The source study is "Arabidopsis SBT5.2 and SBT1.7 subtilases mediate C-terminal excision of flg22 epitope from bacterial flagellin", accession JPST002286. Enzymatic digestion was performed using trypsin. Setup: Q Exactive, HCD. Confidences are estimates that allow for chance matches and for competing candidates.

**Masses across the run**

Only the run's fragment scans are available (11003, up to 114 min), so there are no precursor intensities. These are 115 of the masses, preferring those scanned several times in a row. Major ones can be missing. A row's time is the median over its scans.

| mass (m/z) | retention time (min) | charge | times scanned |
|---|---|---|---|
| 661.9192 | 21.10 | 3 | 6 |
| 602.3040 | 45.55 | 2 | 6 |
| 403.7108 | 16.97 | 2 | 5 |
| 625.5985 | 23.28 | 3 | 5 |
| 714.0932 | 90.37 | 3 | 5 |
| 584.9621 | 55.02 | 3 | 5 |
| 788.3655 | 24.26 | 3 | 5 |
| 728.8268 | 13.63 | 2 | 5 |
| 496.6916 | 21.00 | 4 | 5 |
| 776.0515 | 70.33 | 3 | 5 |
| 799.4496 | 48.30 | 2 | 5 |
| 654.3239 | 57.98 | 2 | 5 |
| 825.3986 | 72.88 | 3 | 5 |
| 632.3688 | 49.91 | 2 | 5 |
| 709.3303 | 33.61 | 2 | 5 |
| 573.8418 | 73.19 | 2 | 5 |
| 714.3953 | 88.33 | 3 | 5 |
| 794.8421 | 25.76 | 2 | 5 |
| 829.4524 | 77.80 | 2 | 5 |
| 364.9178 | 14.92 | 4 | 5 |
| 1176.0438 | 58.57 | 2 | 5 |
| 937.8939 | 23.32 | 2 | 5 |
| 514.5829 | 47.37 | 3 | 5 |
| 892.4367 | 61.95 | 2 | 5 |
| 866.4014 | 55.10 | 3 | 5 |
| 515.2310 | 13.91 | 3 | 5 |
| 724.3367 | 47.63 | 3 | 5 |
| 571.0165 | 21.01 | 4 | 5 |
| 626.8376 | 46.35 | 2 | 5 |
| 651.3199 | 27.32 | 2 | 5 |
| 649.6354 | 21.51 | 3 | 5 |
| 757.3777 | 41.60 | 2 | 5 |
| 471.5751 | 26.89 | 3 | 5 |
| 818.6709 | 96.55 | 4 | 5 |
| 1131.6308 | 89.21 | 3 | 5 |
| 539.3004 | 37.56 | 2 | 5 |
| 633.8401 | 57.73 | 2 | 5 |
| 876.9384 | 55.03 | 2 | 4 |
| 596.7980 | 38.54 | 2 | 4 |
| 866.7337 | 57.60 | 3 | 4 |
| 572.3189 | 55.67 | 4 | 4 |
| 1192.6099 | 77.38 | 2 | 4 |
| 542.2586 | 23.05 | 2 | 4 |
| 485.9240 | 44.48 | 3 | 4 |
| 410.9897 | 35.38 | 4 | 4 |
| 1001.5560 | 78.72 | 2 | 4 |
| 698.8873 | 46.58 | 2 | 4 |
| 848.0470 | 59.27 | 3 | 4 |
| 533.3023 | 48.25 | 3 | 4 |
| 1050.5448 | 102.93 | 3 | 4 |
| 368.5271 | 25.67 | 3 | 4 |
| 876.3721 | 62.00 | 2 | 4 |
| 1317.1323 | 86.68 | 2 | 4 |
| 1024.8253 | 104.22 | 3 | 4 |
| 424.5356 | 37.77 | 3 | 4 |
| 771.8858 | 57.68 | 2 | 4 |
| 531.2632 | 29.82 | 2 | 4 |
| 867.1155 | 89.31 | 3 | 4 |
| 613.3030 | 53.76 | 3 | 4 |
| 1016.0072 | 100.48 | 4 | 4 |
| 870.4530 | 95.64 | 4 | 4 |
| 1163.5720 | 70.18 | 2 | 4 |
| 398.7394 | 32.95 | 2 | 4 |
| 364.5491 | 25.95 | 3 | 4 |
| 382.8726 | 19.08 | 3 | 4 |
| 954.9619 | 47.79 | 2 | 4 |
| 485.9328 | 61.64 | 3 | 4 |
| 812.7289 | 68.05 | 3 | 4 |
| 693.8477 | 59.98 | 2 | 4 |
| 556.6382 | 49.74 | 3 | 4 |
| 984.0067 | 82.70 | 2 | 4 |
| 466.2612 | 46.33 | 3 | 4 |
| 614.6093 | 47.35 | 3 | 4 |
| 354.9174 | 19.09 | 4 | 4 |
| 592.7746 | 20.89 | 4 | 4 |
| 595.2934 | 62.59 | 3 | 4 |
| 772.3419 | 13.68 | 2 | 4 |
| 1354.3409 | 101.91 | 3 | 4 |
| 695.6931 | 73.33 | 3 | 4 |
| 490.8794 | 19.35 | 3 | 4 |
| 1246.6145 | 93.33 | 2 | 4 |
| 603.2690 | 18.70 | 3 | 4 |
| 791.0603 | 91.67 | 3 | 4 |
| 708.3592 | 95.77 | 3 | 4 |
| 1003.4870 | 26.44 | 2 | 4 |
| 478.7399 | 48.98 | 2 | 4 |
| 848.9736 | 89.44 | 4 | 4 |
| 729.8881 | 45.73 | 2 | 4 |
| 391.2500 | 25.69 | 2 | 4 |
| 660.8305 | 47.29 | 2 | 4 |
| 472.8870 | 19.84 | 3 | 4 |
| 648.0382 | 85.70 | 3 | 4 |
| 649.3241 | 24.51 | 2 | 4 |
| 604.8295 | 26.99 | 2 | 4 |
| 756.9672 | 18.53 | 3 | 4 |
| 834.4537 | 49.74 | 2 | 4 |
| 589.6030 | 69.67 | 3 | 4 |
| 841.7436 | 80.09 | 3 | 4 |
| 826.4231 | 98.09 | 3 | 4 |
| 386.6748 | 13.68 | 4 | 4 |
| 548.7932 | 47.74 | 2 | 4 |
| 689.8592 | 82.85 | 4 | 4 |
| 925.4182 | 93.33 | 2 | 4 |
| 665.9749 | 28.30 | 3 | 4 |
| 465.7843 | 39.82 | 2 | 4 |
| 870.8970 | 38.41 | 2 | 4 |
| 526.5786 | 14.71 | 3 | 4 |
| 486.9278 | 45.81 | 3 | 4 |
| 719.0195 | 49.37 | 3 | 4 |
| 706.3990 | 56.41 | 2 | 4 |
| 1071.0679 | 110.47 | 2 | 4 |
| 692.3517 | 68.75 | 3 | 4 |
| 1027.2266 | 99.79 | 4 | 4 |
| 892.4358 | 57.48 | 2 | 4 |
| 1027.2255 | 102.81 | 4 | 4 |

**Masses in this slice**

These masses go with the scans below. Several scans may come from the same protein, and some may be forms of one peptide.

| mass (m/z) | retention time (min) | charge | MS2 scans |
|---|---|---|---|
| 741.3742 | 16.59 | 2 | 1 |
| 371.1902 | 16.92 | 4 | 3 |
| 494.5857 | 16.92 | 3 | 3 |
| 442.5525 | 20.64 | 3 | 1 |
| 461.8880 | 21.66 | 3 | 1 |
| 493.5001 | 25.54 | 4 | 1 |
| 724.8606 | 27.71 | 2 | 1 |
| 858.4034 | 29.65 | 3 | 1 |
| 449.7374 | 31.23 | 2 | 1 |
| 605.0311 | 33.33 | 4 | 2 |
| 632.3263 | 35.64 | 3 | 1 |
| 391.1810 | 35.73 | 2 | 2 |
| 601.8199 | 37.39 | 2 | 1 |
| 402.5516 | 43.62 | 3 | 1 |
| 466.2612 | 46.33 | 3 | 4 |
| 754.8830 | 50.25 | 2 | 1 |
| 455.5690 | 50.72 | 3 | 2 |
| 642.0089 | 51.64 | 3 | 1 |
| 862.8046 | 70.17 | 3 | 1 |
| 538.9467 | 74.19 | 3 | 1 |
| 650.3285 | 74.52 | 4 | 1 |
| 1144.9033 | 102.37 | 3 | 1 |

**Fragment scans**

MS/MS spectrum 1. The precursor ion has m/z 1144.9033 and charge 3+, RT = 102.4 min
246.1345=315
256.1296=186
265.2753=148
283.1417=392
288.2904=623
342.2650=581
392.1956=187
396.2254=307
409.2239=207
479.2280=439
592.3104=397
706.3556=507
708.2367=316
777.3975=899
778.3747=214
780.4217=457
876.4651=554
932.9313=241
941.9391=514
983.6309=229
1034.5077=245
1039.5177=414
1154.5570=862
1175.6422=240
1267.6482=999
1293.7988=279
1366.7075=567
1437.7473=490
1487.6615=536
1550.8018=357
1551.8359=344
Suggested sequence: SDESSSDPKPTLNEPANILAVLDYVANLSNMK [0.90]
From: T21P5.8 protein (At3g03500, Q9SRQ4, Arabidopsis thaliana)
Annotated peaks:
392.1956  y3
479.2280  y4
592.3104  y5
706.3556  y6
777.3975  y7
876.4651  y8
1039.5177  y9
1154.5570  y10
1267.6482  y11
1366.7075  y12
1437.7473  y13
1550.8018  y14
708.2367  b7
1487.6615  b14
941.9391  b18(2+)
932.9313  b18-H2O(2+)
283.1417  int(PAN)
396.2254  int(PANI)

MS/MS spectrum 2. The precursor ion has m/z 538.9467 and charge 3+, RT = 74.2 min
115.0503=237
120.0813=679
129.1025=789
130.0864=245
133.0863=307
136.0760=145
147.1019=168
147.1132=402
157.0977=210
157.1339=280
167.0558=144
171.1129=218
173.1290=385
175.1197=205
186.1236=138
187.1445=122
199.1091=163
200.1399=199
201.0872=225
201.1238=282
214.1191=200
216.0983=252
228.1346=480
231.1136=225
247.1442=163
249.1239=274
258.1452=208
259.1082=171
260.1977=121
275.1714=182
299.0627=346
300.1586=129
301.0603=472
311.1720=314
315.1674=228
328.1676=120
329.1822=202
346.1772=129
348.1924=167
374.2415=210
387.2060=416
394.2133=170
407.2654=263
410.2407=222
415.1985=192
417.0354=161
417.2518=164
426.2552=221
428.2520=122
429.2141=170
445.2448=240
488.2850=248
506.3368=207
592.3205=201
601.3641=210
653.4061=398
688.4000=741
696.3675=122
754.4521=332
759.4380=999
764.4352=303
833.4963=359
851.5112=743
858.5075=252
Suggested sequence: EFGVEAMPTFVFIK [0.99]
From: Thioredoxin H4 (TRX4, Q39239, Arabidopsis thaliana)
Annotated peaks:
147.1132  y1
260.1977  y2
407.2654  y3
506.3368  y4
653.4061  y5
754.4521  y6
851.5112  y7
426.2552  y7(2+)
129.1025  y1-H2O
130.0864  y1-NH3
833.4963  y7-H2O
417.2518  y7-H2O(2+)
259.1082  b2-H2O
415.1985  b4-H2O
249.1239  a2
300.1586  int(VEA)
328.1676  int(PTF-H2O)
346.1772  int(PTF)
348.1924  int(TFV)
394.2133  int(FVF)
445.2448  int(PTFV)
120.0813  immonium F

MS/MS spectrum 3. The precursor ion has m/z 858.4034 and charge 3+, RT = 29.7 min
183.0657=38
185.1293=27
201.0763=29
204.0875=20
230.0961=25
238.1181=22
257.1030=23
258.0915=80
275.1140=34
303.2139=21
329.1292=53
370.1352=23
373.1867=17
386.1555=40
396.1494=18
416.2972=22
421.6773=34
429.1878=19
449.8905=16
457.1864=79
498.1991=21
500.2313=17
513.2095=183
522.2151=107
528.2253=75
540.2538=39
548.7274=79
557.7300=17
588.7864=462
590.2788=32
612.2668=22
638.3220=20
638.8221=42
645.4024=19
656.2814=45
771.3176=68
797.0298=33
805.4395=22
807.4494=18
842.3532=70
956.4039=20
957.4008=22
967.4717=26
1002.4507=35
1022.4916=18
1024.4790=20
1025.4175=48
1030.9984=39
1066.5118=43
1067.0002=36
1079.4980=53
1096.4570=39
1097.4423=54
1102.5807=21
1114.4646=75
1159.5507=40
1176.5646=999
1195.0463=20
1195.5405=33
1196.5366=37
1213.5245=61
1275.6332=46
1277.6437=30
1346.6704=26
Suggested sequence: LAPC(cam)AGAAQDANSAVPGGC(cam)C(cam)TQIKR [0.99]
From: At3g53980 (F5K20_280, Q9M329, Arabidopsis thaliana)
Annotated peaks:
303.2139  y2
416.2972  y3
645.4024  y5
805.4395  y6
1022.4916  y8
1079.4980  y9
540.2538  y9(2+)
1176.5646  y10
588.7864  y10(2+)
1275.6332  y11
638.3220  y11(2+)
1346.6704  y12
1030.9984  y20(2+)
1066.5118  y21(2+)
1195.0463  y23(2+)
797.0298  y23(3+)
185.1293  b2
1159.5507  y10-NH3
230.0961  int(PC(cam)-CO)
258.0915  int(PC(cam))
329.1292  int(APC(cam))
457.1864  int(PC(cam)AGA)
528.2253  int(PC(cam)AGAA)
1195.5405  y23(2+) 13C

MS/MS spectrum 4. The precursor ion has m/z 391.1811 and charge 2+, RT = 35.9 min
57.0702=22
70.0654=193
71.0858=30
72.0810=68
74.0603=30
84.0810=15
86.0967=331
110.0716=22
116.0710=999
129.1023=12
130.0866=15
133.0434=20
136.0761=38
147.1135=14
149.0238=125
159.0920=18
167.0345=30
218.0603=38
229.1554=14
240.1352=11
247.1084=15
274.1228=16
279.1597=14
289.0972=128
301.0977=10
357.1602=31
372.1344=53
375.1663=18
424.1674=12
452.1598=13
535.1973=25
Suggested sequence: C(cam)GAYTLP [0.99]
From: At3g53980 (F5K20_280, Q9M329, Arabidopsis thaliana)
Annotated peaks:
116.0710  y1
229.1554  y2
218.0603  b2
289.0972  b3
452.1598  b4
535.1973  b5-H2O
133.0434  a1
424.1674  a4
70.0654  immonium P
74.0603  immonium T
86.0967  immonium L/I
136.0761  immonium Y

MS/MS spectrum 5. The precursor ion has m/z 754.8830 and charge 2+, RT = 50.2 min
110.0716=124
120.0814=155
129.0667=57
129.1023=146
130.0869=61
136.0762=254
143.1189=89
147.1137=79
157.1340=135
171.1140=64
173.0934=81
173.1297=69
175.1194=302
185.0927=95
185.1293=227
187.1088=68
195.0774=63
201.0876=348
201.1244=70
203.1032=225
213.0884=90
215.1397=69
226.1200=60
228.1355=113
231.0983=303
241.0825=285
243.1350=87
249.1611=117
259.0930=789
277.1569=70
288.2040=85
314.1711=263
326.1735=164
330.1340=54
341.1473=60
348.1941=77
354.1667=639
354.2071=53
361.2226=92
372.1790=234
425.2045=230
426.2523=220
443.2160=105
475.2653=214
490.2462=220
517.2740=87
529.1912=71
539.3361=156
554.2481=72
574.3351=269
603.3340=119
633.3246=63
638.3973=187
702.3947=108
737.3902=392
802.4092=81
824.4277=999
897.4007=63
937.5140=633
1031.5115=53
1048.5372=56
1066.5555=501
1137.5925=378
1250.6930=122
Suggested sequence: EELAELSYVNSVR [0.99]
From: T21P5.8 protein (At3g03500, Q9SRQ4, Arabidopsis thaliana)
Annotated peaks:
175.1194  y1
361.2226  y3
475.2653  y4
574.3351  y5
737.3902  y6
824.4277  y7
937.5140  y8
1066.5555  y9
1137.5925  y10
1250.6930  y11
259.0930  b2
372.1790  b3
443.2160  b4
1048.5372  y9-H2O
241.0825  b2-H2O
354.1667  b3-H2O
425.2045  b4-H2O
554.2481  b5-H2O
231.0983  a2
157.1340  int(LA-CO)
173.0934  int(AE-CO)
173.1297  int(LS-CO)
185.1293  int(LA)
187.1088  int(SV)
201.0876  int(AE)
201.1244  int(LS)
215.1397  int(EL-CO)
243.1350  int(EL)
314.1711  int(ELA)
136.0762  immonium Y

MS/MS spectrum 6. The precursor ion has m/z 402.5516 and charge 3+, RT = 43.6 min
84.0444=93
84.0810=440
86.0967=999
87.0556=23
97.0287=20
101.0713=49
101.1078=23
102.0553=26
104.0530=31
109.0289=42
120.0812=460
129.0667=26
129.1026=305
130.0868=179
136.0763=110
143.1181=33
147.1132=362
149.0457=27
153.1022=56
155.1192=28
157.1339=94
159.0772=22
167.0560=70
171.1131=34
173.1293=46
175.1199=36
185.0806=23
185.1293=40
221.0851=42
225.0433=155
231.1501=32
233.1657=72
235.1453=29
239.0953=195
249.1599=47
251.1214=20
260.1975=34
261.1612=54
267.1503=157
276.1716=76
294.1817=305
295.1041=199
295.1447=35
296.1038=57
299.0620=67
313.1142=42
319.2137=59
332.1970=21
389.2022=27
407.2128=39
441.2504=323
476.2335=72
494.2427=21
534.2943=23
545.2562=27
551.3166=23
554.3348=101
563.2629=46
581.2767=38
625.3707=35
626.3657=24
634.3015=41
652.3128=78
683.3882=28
Suggested sequence: KFMSSAIFFK [0.99]
From: Thioredoxin H4 (TRX4, Q39239, Arabidopsis thaliana)
Annotated peaks:
147.1132  y1
294.1817  y2
441.2504  y3
554.3348  y4
625.3707  y5
267.1503  y7(3+)
276.1716  b2
407.2128  b3
494.2427  b4
581.2767  b5
652.3128  b6
129.1026  y1-H2O
130.0868  y1-NH3
389.2022  b3-H2O
476.2335  b4-H2O
563.2629  b5-H2O
634.3015  b6-H2O
101.1078  a1
157.1339  int(AI-CO)
159.0772  int(SA)
185.1293  int(AI)
233.1657  int(IF-CO)
261.1612  int(IF)
295.1447  int(FF)
332.1970  int(AIF)
84.0810  immonium K-NH3
86.0967  immonium L/I
104.0530  immonium M
120.0812  immonium F

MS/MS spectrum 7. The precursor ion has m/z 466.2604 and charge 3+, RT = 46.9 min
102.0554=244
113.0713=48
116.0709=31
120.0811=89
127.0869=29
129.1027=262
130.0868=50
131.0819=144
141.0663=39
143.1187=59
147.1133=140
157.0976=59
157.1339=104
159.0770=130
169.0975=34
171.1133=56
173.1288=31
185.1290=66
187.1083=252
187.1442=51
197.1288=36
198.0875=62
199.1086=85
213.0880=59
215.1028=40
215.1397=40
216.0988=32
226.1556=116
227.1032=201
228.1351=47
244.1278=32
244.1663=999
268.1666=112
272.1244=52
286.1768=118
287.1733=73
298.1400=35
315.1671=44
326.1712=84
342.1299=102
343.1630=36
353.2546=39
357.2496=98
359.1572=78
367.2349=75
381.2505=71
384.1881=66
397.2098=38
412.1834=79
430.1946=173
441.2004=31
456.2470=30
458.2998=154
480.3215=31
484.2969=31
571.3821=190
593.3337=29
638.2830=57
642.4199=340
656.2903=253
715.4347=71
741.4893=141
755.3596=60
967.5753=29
Suggested sequence: ASGVDPEVALTIPK [0.99]
From: At3g53980 (F5K20_280, Q9M329, Arabidopsis thaliana)
Annotated peaks:
147.1133  y1
244.1663  y2
357.2496  y3
458.2998  y4
571.3821  y5
642.4199  y6
741.4893  y7
484.2969  y9(2+)
159.0770  b2
216.0988  b3
315.1671  b4
430.1946  b5
656.2903  b7
755.3596  b8
129.1027  y1-H2O
130.0868  y1-NH3
226.1556  y2-H2O
141.0663  b2-H2O
198.0875  b3-H2O
412.1834  b5-H2O
638.2830  b7-H2O
131.0819  a2
287.1733  a4
143.1187  int(VA-CO)
157.0976  int(GV)
157.1339  int(AL-CO)
171.1133  int(VA)
185.1290  int(AL)
187.1083  int(VD-CO)
187.1442  int(LT-CO)
197.1288  int(LT-H2O)
199.1086  int(PE-CO)
213.0880  int(DP)
215.1028  int(VD)
215.1397  int(LT)
227.1032  int(PE)
244.1278  int(SGV)
268.1666  int(ALT-H2O)
272.1244  int(GVD)
286.1768  int(ALT)
326.1712  int(PEV)
342.1299  int(DPE)
359.1572  int(SGVD)
397.2098  int(PEVA)
441.2004  int(VDPE)
102.0554  immonium E

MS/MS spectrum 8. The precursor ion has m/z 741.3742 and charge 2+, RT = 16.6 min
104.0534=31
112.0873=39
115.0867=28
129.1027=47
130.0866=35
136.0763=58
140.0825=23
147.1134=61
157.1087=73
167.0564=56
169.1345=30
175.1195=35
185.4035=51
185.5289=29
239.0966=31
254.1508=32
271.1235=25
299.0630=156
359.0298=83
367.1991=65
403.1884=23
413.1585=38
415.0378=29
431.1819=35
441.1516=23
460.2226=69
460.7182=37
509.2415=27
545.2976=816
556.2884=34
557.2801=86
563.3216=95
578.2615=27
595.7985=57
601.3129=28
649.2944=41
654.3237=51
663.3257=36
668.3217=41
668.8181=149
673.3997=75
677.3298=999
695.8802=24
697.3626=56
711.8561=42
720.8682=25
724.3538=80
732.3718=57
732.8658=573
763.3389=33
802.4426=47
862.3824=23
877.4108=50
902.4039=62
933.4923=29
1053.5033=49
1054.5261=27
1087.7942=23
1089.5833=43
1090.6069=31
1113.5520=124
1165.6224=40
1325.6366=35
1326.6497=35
Suggested sequence: RC(cam)NFANRPVGYK [0.99]
From: At3g53980 (F5K20_280, Q9M329, Arabidopsis thaliana)
Annotated peaks:
147.1134  y1
367.1991  y3
563.3216  y5
1165.6224  y10
1325.6366  y11
663.3257  y11(2+)
431.1819  b3
578.2615  b4
649.2944  b5
763.3389  b6
460.2226  b7(2+)
668.3217  b11(2+)
129.1027  y1-H2O
130.0866  y1-NH3
902.4039  b7-NH3
403.1884  a3
732.3718  p-H2O(2+)
732.8658  p-NH3(2+)
254.1508  int(PVG)
112.0873  immonium R-NH3
136.0763  immonium Y
1326.6497  y11 13C

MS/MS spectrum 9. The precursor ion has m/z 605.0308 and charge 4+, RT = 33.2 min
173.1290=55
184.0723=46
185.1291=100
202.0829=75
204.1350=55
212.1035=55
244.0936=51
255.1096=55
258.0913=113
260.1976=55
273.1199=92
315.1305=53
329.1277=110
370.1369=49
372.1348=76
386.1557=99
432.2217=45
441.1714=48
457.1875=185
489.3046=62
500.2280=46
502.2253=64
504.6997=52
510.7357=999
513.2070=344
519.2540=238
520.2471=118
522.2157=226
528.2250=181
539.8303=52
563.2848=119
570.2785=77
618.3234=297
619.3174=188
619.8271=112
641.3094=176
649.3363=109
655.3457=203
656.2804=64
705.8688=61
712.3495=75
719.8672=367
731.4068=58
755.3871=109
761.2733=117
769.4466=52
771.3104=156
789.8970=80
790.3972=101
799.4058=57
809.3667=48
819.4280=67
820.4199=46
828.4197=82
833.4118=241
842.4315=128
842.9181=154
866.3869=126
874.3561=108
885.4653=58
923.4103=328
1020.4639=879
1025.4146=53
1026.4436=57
Against scan 3, this peptide measures about 156.09 Da lighter. Recurring here: that scan's b2. Shifted by that mass: scan 3's y3 to 260.1976 (y2 here), y5 to 489.3046 (y4 here), y6 to 649.3363 (y5 here), y8 to 866.3869 (y7 here), y9 to 923.4103 (y8 here).
Suggested sequence: LAPC(cam)AGAAQDANSAVPGGC(cam)C(cam)TQIK [0.90]
From: At3g53980 (F5K20_280, Q9M329, Arabidopsis thaliana)
Annotated peaks:
260.1976  y2
489.3046  y4
649.3363  y5
809.3667  y6
866.3869  y7
923.4103  y8
1020.4639  y9
510.7357  y9(2+)
185.1291  b2
641.3094  b7
712.3495  b8
502.2253  y9-NH3(2+)
212.1035  int(PGG)
255.1096  int(ANS-H2O)
273.1199  int(ANS)
315.1305  int(AQD)
329.1277  int(APC(cam))
372.1348  int(PGGC(cam))
457.1875  int(PC(cam)AGA)
528.2250  int(PC(cam)AGAA)
Probably co-isolated: RVVPNRENC(cam)LAEASSIVSNNGK/4 at m/z 604.31, with y2 204.1350, y4 432.2217, y5 519.2540, y6 618.3234, y7 731.4068

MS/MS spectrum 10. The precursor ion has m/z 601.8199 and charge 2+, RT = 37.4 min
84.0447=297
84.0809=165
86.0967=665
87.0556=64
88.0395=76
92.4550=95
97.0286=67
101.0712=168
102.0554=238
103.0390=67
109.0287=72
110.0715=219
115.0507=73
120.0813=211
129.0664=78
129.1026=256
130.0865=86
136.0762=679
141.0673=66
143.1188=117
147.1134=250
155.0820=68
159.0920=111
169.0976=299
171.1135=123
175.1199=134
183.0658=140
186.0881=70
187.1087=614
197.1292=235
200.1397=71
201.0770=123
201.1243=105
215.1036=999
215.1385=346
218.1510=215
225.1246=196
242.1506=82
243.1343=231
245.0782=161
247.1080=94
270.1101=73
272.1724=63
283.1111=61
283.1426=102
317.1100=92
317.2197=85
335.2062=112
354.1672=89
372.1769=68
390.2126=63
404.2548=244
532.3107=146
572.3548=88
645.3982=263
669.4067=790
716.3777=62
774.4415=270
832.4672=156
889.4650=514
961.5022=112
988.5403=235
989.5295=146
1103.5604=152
Suggested sequence: VDVDELQSVAK [0.90]
From: Thioredoxin H4 (TRX4, Q39239, Arabidopsis thaliana)
Annotated peaks:
147.1134  y1
218.1510  y2
317.2197  y3
404.2548  y4
532.3107  y5
645.3982  y6
774.4415  y7
889.4650  y8
988.5403  y9
1103.5604  y10
215.1036  b2
129.1026  y1-H2O
130.0865  y1-NH3
200.1397  y2-H2O
201.1243  y2-NH3
187.1087  a2
84.0447  immonium E-H2O
84.0809  immonium K-NH3
86.0967  immonium L/I
88.0395  immonium D
101.0712  immonium Q
102.0554  immonium E

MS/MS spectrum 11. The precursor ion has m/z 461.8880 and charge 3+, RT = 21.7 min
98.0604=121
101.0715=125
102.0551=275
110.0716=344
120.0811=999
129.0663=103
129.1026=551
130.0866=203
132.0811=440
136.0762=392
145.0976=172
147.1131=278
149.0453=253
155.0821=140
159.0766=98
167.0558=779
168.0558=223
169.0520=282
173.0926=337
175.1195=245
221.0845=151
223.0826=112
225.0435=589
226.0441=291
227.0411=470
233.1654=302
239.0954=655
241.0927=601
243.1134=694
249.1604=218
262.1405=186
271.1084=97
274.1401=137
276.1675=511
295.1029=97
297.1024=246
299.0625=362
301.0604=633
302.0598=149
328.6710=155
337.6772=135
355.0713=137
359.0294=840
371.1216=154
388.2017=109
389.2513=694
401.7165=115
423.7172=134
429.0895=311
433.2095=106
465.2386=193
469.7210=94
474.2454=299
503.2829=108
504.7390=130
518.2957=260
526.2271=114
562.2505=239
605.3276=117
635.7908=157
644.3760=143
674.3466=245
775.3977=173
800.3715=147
Suggested sequence: LFDAHC(cam)HLQDK [0.99]
From: T21P5.8 protein (At3g03500, Q9SRQ4, Arabidopsis thaliana)
Annotated peaks:
147.1131  y1
262.1405  y2
503.2829  y4
800.3715  y6
504.7390  y8(2+)
562.2505  y9(2+)
635.7908  y10(2+)
129.1026  y1-H2O
130.0866  y1-NH3
233.1654  a2
101.0715  immonium Q
110.0716  immonium H
120.0811  immonium F

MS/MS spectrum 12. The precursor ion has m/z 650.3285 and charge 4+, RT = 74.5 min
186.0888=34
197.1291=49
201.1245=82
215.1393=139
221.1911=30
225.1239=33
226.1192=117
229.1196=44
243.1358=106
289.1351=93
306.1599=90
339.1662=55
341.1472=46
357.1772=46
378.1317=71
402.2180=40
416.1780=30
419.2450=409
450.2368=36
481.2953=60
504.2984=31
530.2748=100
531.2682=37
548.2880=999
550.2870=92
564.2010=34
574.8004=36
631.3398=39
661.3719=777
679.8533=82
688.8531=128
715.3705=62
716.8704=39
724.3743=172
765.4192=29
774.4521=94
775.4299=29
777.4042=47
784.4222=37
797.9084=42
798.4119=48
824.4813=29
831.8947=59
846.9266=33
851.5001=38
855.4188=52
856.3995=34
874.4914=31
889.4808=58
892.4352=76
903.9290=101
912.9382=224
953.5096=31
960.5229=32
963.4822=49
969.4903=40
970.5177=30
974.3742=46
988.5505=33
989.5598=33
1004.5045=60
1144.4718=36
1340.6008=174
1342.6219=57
Suggested sequence: ELNKPVAVHC(cam)IDAFDDLLEIMR [0.90]
From: T21P5.8 protein (At3g03500, Q9SRQ4, Arabidopsis thaliana)
Annotated peaks:
306.1599  y2
419.2450  y3
548.2880  y4
661.3719  y5
774.4521  y6
889.4808  y7
1004.5045  y8
243.1358  b2
357.1772  b3
851.5001  b8
988.5505  b9
574.8004  b10(2+)
631.3398  b11(2+)
688.8531  b12(2+)
724.3743  b13(2+)
797.9084  b14(2+)
855.4188  b15(2+)
912.9382  b16(2+)
289.1351  y2-NH3
402.2180  y3-NH3
530.2748  y4-H2O
531.2682  y4-NH3
716.8704  y12-H2O(2+)
225.1239  b2-H2O
339.1662  b3-H2O
679.8533  b12-H2O(2+)
715.3705  b13-H2O(2+)
903.9290  b16-H2O(2+)
215.1393  a2
197.1291  int(PV)
201.1245  int(ID-CO)
229.1196  int(ID)
378.1317  int(FDD)
798.4119  b14(2+) 13C
989.5598  b9 13C

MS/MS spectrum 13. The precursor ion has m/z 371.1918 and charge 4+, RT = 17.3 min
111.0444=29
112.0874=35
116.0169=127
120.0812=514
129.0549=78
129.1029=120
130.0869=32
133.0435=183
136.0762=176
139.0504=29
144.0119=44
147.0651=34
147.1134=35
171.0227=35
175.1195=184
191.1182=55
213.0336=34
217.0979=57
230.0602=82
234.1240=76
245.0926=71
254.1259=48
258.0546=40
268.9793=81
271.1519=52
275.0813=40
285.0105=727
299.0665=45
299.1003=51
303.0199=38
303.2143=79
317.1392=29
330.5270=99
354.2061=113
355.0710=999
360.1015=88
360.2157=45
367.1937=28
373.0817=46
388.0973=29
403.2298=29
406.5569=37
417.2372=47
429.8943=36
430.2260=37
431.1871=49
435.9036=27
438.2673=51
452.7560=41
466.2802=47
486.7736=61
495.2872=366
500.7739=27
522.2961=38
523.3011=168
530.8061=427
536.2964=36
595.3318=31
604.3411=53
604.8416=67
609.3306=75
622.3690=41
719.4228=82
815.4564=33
Suggested sequence: unidentified

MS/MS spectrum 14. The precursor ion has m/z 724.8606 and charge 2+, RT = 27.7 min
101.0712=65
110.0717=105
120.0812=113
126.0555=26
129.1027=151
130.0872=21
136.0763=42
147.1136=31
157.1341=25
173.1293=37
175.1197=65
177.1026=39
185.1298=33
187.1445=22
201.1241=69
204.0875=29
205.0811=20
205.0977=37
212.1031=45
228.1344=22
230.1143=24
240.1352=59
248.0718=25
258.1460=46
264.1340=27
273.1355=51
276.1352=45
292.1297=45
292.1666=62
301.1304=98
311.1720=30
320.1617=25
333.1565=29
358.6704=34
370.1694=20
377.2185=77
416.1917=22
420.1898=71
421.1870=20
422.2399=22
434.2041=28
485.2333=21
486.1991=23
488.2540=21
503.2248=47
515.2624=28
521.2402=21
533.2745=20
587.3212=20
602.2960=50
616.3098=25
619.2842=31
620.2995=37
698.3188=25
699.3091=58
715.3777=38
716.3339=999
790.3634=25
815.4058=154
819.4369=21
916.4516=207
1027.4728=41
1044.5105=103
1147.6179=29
Suggested sequence: ISGFQTVPSNNER [0.99]
From: Cysteine proteinase (AXX17_At2g30560, A0A178VUF9, Arabidopsis thaliana)
Annotated peaks:
175.1197  y1
619.2842  y5
716.3339  y6
358.6704  y6(2+)
815.4058  y7
916.4516  y8
1044.5105  y9
201.1241  b2
258.1460  b3
533.2745  b5
698.3188  y6-H2O
699.3091  y6-NH3
240.1352  b3-H2O
515.2624  b5-H2O
616.3098  b6-H2O
715.3777  b7-H2O
173.1293  a2
177.1026  int(GF-CO)
205.0977  int(GF)
212.1031  int(QT-H2O)
230.1143  int(QT)
276.1352  int(FQ)
292.1297  int(SGF)
333.1565  int(GFQ)
420.1898  int(SGFQ)
434.2041  int(GFQT)
101.0712  immonium Q
120.0812  immonium F

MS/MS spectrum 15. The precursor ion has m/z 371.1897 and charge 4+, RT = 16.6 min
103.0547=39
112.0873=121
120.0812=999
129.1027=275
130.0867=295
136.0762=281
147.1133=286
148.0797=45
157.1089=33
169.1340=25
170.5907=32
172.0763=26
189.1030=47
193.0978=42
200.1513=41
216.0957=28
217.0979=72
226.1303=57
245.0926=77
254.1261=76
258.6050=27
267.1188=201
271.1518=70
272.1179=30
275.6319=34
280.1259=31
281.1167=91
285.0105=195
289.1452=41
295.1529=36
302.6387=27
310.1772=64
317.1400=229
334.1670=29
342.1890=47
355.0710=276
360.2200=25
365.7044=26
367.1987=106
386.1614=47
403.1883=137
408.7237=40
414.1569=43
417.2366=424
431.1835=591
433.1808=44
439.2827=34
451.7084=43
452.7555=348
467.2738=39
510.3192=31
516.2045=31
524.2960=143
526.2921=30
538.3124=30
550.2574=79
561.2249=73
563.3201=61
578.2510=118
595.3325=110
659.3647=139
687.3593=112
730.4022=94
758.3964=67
The same neutral mass as scan 8, at another charge and at about the same time. Recurring here: that scan's b3, b4, y1, y3 and y5.
Suggested sequence: RC(cam)NFANRPVGYK [0.99]
From: At3g53980 (F5K20_280, Q9M329, Arabidopsis thaliana)
Annotated peaks:
147.1133  y1
310.1772  y2
367.1987  y3
563.3201  y5
417.2366  y7(2+)
452.7555  y8(2+)
526.2921  y9(2+)
317.1400  b2
431.1835  b3
216.0957  b3(2+)
578.2510  b4
129.1027  y1-H2O
130.0867  y1-NH3
408.7237  y7-NH3(2+)
414.1569  b3-NH3
561.2249  b4-NH3
281.1167  b4-NH3(2+)
451.7084  b7-NH3(2+)
289.1452  a2
403.1883  a3
550.2574  a4
271.1518  int(NR)
342.1890  int(ANR)
467.2738  int(NRPV)
112.0873  immonium R-NH3
120.0812  immonium F
136.0762  immonium Y

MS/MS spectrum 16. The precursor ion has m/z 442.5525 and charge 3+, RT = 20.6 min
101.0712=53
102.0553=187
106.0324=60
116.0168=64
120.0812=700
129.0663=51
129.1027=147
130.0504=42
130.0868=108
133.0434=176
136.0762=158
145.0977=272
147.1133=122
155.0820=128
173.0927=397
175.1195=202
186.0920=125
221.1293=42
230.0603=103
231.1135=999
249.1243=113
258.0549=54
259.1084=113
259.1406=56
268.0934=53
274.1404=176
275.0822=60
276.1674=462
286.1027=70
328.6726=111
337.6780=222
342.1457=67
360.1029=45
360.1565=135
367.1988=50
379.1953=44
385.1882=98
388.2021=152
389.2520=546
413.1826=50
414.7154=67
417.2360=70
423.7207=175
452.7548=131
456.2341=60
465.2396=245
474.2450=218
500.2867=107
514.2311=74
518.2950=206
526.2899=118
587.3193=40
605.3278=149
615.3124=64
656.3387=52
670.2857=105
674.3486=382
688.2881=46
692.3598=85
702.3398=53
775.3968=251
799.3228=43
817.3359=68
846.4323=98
Relative to scan 15, the neutral mass is about 156.09 Da lighter. Recurring here: scan 15's y1, y3, y7(2+), y8(2+) and y9(2+). Moved by the same mass: that scan's b3 to 275.0822 (b2 here).
Suggested sequence: C(cam)NFANRPVGYK [0.99]
From: At3g53980 (F5K20_280, Q9M329, Arabidopsis thaliana)
Annotated peaks:
147.1133  y1
367.1988  y3
417.2360  y7(2+)
452.7548  y8(2+)
526.2899  y9(2+)
275.0822  b2
129.1027  y1-H2O
130.0868  y1-NH3
258.0549  b2-NH3
133.0434  a1
120.0812  immonium F
136.0762  immonium Y

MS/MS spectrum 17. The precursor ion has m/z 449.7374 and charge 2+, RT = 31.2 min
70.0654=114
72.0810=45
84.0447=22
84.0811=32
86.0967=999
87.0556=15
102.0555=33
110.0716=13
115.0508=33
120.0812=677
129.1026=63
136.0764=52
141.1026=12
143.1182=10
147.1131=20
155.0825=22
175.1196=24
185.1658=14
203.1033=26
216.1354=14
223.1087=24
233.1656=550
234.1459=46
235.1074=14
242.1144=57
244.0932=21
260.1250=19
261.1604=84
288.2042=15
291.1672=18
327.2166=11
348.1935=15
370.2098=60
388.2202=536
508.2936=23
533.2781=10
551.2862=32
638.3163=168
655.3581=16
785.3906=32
Suggested sequence: LFSYPGSK [0.99]
From: T21P5.8 protein (At3g03500, Q9SRQ4, Arabidopsis thaliana)
Annotated peaks:
147.1131  y1
234.1459  y2
291.1672  y3
388.2202  y4
551.2862  y5
638.3163  y6
785.3906  y7
261.1604  b2
348.1935  b3
129.1026  y1-H2O
216.1354  y2-H2O
370.2098  y4-H2O
533.2781  y5-H2O
233.1656  a2
155.0825  int(PG)
235.1074  int(FS)
242.1144  int(PGS)
70.0654  immonium P
84.0811  immonium K-NH3
86.0967  immonium L/I
120.0812  immonium F
136.0764  immonium Y

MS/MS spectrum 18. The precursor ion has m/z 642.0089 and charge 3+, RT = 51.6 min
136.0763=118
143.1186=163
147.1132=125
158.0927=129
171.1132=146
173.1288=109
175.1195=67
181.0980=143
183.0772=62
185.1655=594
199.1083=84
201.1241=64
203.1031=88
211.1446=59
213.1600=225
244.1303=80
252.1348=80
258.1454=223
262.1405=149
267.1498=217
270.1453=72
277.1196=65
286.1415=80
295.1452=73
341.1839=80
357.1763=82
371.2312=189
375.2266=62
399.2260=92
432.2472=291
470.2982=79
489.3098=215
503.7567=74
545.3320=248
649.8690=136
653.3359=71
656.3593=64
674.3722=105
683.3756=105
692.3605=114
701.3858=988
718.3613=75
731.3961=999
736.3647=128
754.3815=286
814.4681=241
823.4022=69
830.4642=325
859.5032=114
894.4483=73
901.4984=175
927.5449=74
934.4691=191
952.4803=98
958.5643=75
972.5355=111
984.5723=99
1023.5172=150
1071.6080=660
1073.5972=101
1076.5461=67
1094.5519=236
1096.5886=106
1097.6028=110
Suggested sequence: KFFETTPTAAVGEIGLDK [0.99]
From: T21P5.8 protein (At3g03500, Q9SRQ4, Arabidopsis thaliana)
Annotated peaks:
147.1132  y1
262.1405  y2
375.2266  y3
432.2472  y4
545.3320  y5
674.3722  y6
731.3961  y7
830.4642  y8
901.4984  y9
972.5355  y10
1073.5972  y11
653.3359  b5
754.3815  b6
952.4803  b8
1023.5172  b9
1094.5519  b10
244.1303  y2-H2O
656.3593  y6-H2O
736.3647  b6-H2O
934.4691  b8-H2O
503.7567  b9-NH3(2+)
1076.5461  b10-H2O
252.1348  int(PTA-H2O)
270.1453  int(PTA)
286.1415  int(VGE)
341.1839  int(PTAA)
357.1763  int(AVGE)
399.2260  int(VGEI)
Probably co-isolated: LVSGLIPDAGTLK/2 at m/z 642.38, with b2 213.1600, b5 470.2982, y7 701.3858, y8 814.4681, y10 984.5723, y11 1071.6080

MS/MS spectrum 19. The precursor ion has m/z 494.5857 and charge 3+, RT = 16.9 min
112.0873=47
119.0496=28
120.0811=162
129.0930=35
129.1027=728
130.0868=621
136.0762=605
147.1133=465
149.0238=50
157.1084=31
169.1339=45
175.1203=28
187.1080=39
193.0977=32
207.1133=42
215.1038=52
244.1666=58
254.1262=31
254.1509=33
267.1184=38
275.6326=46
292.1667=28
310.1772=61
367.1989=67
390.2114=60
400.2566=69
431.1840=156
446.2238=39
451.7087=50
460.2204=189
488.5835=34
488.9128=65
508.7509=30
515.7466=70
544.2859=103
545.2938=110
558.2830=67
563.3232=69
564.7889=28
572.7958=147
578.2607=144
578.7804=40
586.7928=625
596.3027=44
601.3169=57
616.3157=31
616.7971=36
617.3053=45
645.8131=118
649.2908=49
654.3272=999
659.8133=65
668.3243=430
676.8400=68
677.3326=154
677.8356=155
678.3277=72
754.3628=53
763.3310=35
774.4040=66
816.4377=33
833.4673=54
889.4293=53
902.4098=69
Same neutral mass as scan 8, in a different charge state and at about the same time. Recurring here: scan 8's b3, b5, b6, b7(2+), b11(2+), y1, y3 and y5.
Suggested sequence: RC(cam)NFANRPVGYK [0.99]
From: At3g53980 (F5K20_280, Q9M329, Arabidopsis thaliana)
Annotated peaks:
147.1133  y1
310.1772  y2
367.1989  y3
563.3232  y5
833.4673  y7
431.1840  b3
649.2908  b5
763.3310  b6
460.2204  b7(2+)
508.7509  b8(2+)
558.2830  b9(2+)
586.7928  b10(2+)
668.3243  b11(2+)
129.1027  y1-H2O
130.0868  y1-NH3
292.1667  y2-H2O
816.4377  y7-NH3
902.4098  b7-NH3
451.7087  b7-NH3(2+)
659.8133  b11-NH3(2+)
488.5835  p-H2O(3+)
488.9128  p-NH3(3+)
254.1509  int(PVG)
112.0873  immonium R-NH3
120.0811  immonium F
136.0762  immonium Y

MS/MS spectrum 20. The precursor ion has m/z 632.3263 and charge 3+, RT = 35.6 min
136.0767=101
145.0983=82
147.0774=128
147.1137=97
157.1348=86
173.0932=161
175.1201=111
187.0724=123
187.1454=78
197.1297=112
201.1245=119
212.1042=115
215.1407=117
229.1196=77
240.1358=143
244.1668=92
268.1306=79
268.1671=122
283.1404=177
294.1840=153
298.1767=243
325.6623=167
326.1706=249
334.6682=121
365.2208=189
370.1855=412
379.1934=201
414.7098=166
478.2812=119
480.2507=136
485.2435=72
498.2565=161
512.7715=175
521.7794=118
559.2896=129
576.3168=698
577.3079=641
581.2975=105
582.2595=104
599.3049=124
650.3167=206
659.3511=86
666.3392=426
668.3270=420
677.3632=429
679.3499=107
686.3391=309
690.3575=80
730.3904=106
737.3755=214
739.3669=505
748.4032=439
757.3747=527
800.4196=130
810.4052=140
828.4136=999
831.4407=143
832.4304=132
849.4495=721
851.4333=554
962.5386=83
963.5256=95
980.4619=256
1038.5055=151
Suggested sequence: no confident match

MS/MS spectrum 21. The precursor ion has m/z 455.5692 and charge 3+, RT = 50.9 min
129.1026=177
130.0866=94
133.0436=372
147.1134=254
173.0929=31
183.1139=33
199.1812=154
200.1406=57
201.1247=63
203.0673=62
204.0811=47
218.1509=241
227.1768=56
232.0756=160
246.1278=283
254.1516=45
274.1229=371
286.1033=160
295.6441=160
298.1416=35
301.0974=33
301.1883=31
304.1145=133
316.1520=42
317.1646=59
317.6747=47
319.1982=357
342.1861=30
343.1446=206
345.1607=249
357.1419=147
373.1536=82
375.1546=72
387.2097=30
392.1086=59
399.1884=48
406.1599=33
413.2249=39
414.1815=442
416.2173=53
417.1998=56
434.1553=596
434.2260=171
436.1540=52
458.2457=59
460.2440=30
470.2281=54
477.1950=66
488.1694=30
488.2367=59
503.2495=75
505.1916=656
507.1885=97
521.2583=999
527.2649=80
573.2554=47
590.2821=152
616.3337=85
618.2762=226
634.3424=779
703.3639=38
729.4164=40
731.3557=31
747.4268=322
Suggested sequence: C(cam)LC(cam)AILLSDTAK [0.99]
From: At3g53980 (F5K20_280, Q9M329, Arabidopsis thaliana)
Annotated peaks:
147.1134  y1
218.1509  y2
319.1982  y3
434.2260  y4
521.2583  y5
634.3424  y6
317.6747  y6(2+)
747.4268  y7
274.1229  b2
434.1553  b3
505.1916  b4
618.2762  b5
731.3557  b6
129.1026  y1-H2O
130.0866  y1-NH3
200.1406  y2-H2O
201.1247  y2-NH3
301.1883  y3-H2O
416.2173  y4-H2O
417.1998  y4-NH3
503.2495  y5-H2O
616.3337  y6-H2O
729.4164  y7-H2O
133.0436  a1
246.1278  a2
406.1599  a3
477.1950  a4
590.2821  a5
703.3639  a6
173.0929  int(TA)
199.1812  int(IL-CO)
203.0673  int(SD)
204.0811  int(C(cam)A-CO)
227.1768  int(IL)
232.0756  int(C(cam)A)
286.1033  int(SDT-H2O)
298.1416  int(LSD-H2O)
304.1145  int(SDT)
316.1520  int(LSD)
345.1607  int(LC(cam)A)
375.1546  int(SDTA)
458.2457  int(LC(cam)AI)

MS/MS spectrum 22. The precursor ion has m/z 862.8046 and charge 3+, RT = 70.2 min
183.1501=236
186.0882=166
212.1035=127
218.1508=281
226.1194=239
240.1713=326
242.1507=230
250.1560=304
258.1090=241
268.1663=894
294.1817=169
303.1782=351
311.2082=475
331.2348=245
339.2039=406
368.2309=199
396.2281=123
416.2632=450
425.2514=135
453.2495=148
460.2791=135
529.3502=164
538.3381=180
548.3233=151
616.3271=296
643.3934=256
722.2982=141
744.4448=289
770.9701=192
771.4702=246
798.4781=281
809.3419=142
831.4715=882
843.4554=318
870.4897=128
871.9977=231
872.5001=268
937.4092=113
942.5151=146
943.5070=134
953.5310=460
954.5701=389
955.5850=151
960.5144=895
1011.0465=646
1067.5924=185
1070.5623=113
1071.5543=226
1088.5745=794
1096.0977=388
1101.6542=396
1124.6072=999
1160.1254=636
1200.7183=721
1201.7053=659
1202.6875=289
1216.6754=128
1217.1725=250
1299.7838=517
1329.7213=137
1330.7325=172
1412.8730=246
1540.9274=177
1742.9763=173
Suggested sequence: GPLAGGIDYSDQLVVFRPQLELAK [0.99]
From: T21P5.8 protein (At3g03500, Q9SRQ4, Arabidopsis thaliana)
Annotated peaks:
218.1508  y2
331.2348  y3
460.2791  y4
798.4781  y7
954.5701  y8
1101.6542  y9
1200.7183  y10
1299.7838  y11
1412.8730  y12
1540.9274  y13
770.9701  y13(2+)
1742.9763  y15
871.9977  y15(2+)
953.5310  y16(2+)
1011.0465  y17(2+)
1067.5924  y18(2+)
1096.0977  y19(2+)
1124.6072  y20(2+)
1160.1254  y21(2+)
1216.6754  y22(2+)
268.1663  b3
339.2039  b4
396.2281  b5
453.2495  b6
943.5070  b18(2+)
250.1560  b3-H2O
548.3233  b7-H2O
240.1713  a3
311.2082  a4
368.2309  a5
425.2514  a6
186.0882  int(AGG)
226.1194  int(PQ)
242.1507  int(QL)
771.4702  y13(2+) 13C
872.5001  y15(2+) 13C
1217.1725  y22(2+) 13C

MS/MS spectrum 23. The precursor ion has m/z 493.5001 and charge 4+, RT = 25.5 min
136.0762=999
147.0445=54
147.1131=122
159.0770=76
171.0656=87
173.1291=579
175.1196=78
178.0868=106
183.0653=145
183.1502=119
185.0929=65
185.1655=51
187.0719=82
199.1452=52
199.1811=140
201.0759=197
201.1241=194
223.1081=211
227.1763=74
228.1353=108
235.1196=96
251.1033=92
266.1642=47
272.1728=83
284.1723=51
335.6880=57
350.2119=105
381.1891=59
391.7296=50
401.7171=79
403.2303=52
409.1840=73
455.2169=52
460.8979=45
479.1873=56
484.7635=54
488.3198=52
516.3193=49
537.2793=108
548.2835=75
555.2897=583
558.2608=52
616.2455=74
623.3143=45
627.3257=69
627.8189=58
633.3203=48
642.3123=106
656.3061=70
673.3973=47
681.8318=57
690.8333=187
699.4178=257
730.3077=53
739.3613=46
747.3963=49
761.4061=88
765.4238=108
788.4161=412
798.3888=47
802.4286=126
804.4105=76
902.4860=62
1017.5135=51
Suggested sequence: YSIINPHEDHPLPSSHK [0.99]
From: Transmembrane emp24 domain-containing protein p24delta7 (At1g14010, Q8GYG1, Arabidopsis thaliana)
Annotated peaks:
147.1131  y1
284.1723  y2
555.2897  y5
765.4238  y7
902.4860  y8
1017.5135  y9
642.3123  y11(2+)
690.8333  y12(2+)
460.8979  y12(3+)
251.1033  b2
266.1642  y2-H2O
537.2793  y5-H2O
681.8318  y12-H2O(2+)
223.1081  a2
409.1840  int(PSSH)
479.1873  int(PHED)
616.2455  int(PHEDH)
136.0762  immonium Y

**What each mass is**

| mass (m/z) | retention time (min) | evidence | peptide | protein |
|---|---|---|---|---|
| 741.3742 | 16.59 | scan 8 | RC(cam)NFANRPVGYK | At3g53980 (Q9M329) |
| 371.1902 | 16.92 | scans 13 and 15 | RC(cam)NFANRPVGYK | At3g53980 (Q9M329) |
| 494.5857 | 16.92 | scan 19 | RC(cam)NFANRPVGYK | At3g53980 (Q9M329) |
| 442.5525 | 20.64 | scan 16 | C(cam)NFANRPVGYK | At3g53980 (Q9M329) |
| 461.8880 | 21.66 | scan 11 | LFDAHC(cam)HLQDK | T21P5.8 protein (Q9SRQ4) |
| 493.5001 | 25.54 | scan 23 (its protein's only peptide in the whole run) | YSIINPHEDHPLPSSHK | At1g14010 (rests on one peptide) |
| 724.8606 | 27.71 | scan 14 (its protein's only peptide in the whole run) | ISGFQTVPSNNER | Cysteine proteinase (A0A178VUF9) (rests on one peptide) |
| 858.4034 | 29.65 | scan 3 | LAPC(cam)AGAAQDANSAVPGGC(cam)C(cam)TQIKR | At3g53980 (Q9M329) |
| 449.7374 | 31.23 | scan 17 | LFSYPGSK | T21P5.8 protein (Q9SRQ4) |
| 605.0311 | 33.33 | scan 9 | LAPC(cam)AGAAQDANSAVPGGC(cam)C(cam)TQIK | At3g53980 (Q9M329) |
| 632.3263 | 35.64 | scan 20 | unassigned | - |
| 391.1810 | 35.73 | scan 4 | C(cam)GAYTLP | At3g53980 (Q9M329) |
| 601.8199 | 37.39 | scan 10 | VDVDELQSVAK | TRX4 |
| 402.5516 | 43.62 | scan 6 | KFMSSAIFFK | TRX4 |
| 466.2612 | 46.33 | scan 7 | ASGVDPEVALTIPK | At3g53980 (Q9M329) |
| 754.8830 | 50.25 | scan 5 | EELAELSYVNSVR | T21P5.8 protein (Q9SRQ4) |
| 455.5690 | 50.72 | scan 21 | C(cam)LC(cam)AILLSDTAK | At3g53980 (Q9M329) |
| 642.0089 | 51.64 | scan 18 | KFFETTPTAAVGEIGLDK | T21P5.8 protein (Q9SRQ4) |
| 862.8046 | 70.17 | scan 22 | GPLAGGIDYSDQLVVFRPQLELAK | T21P5.8 protein (Q9SRQ4) |
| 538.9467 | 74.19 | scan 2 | EFGVEAMPTFVFIK | TRX4 |
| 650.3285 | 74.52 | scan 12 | ELNKPVAVHC(cam)IDAFDDLLEIMR | T21P5.8 protein (Q9SRQ4) |
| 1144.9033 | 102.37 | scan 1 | SDESSSDPKPTLNEPANILAVLDYVANLSNMK | T21P5.8 protein (Q9SRQ4) |

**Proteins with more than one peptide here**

- Scans 1, 5, 11, 12, 17, 18 and 22: 7 peptides of T21P5.8 protein (At3g03500, Q9SRQ4, Arabidopsis thaliana). These scans cover residues 3-13, 81-144, 214-245 and 247-267 of its 272 residues.
- Scans 2, 6 and 10: 3 peptides of Thioredoxin H4 (TRX4, Q39239, Arabidopsis thaliana). These scans cover residues 56-90 of its 119 residues.
- Scans 3, 4, 7, 8, 9, 15, 16, 19 and 21: 7 peptides of At3g53980 (F5K20_280, Q9M329, Arabidopsis thaliana). These scans cover residues 39-63 and 70-114 of its 114 residues.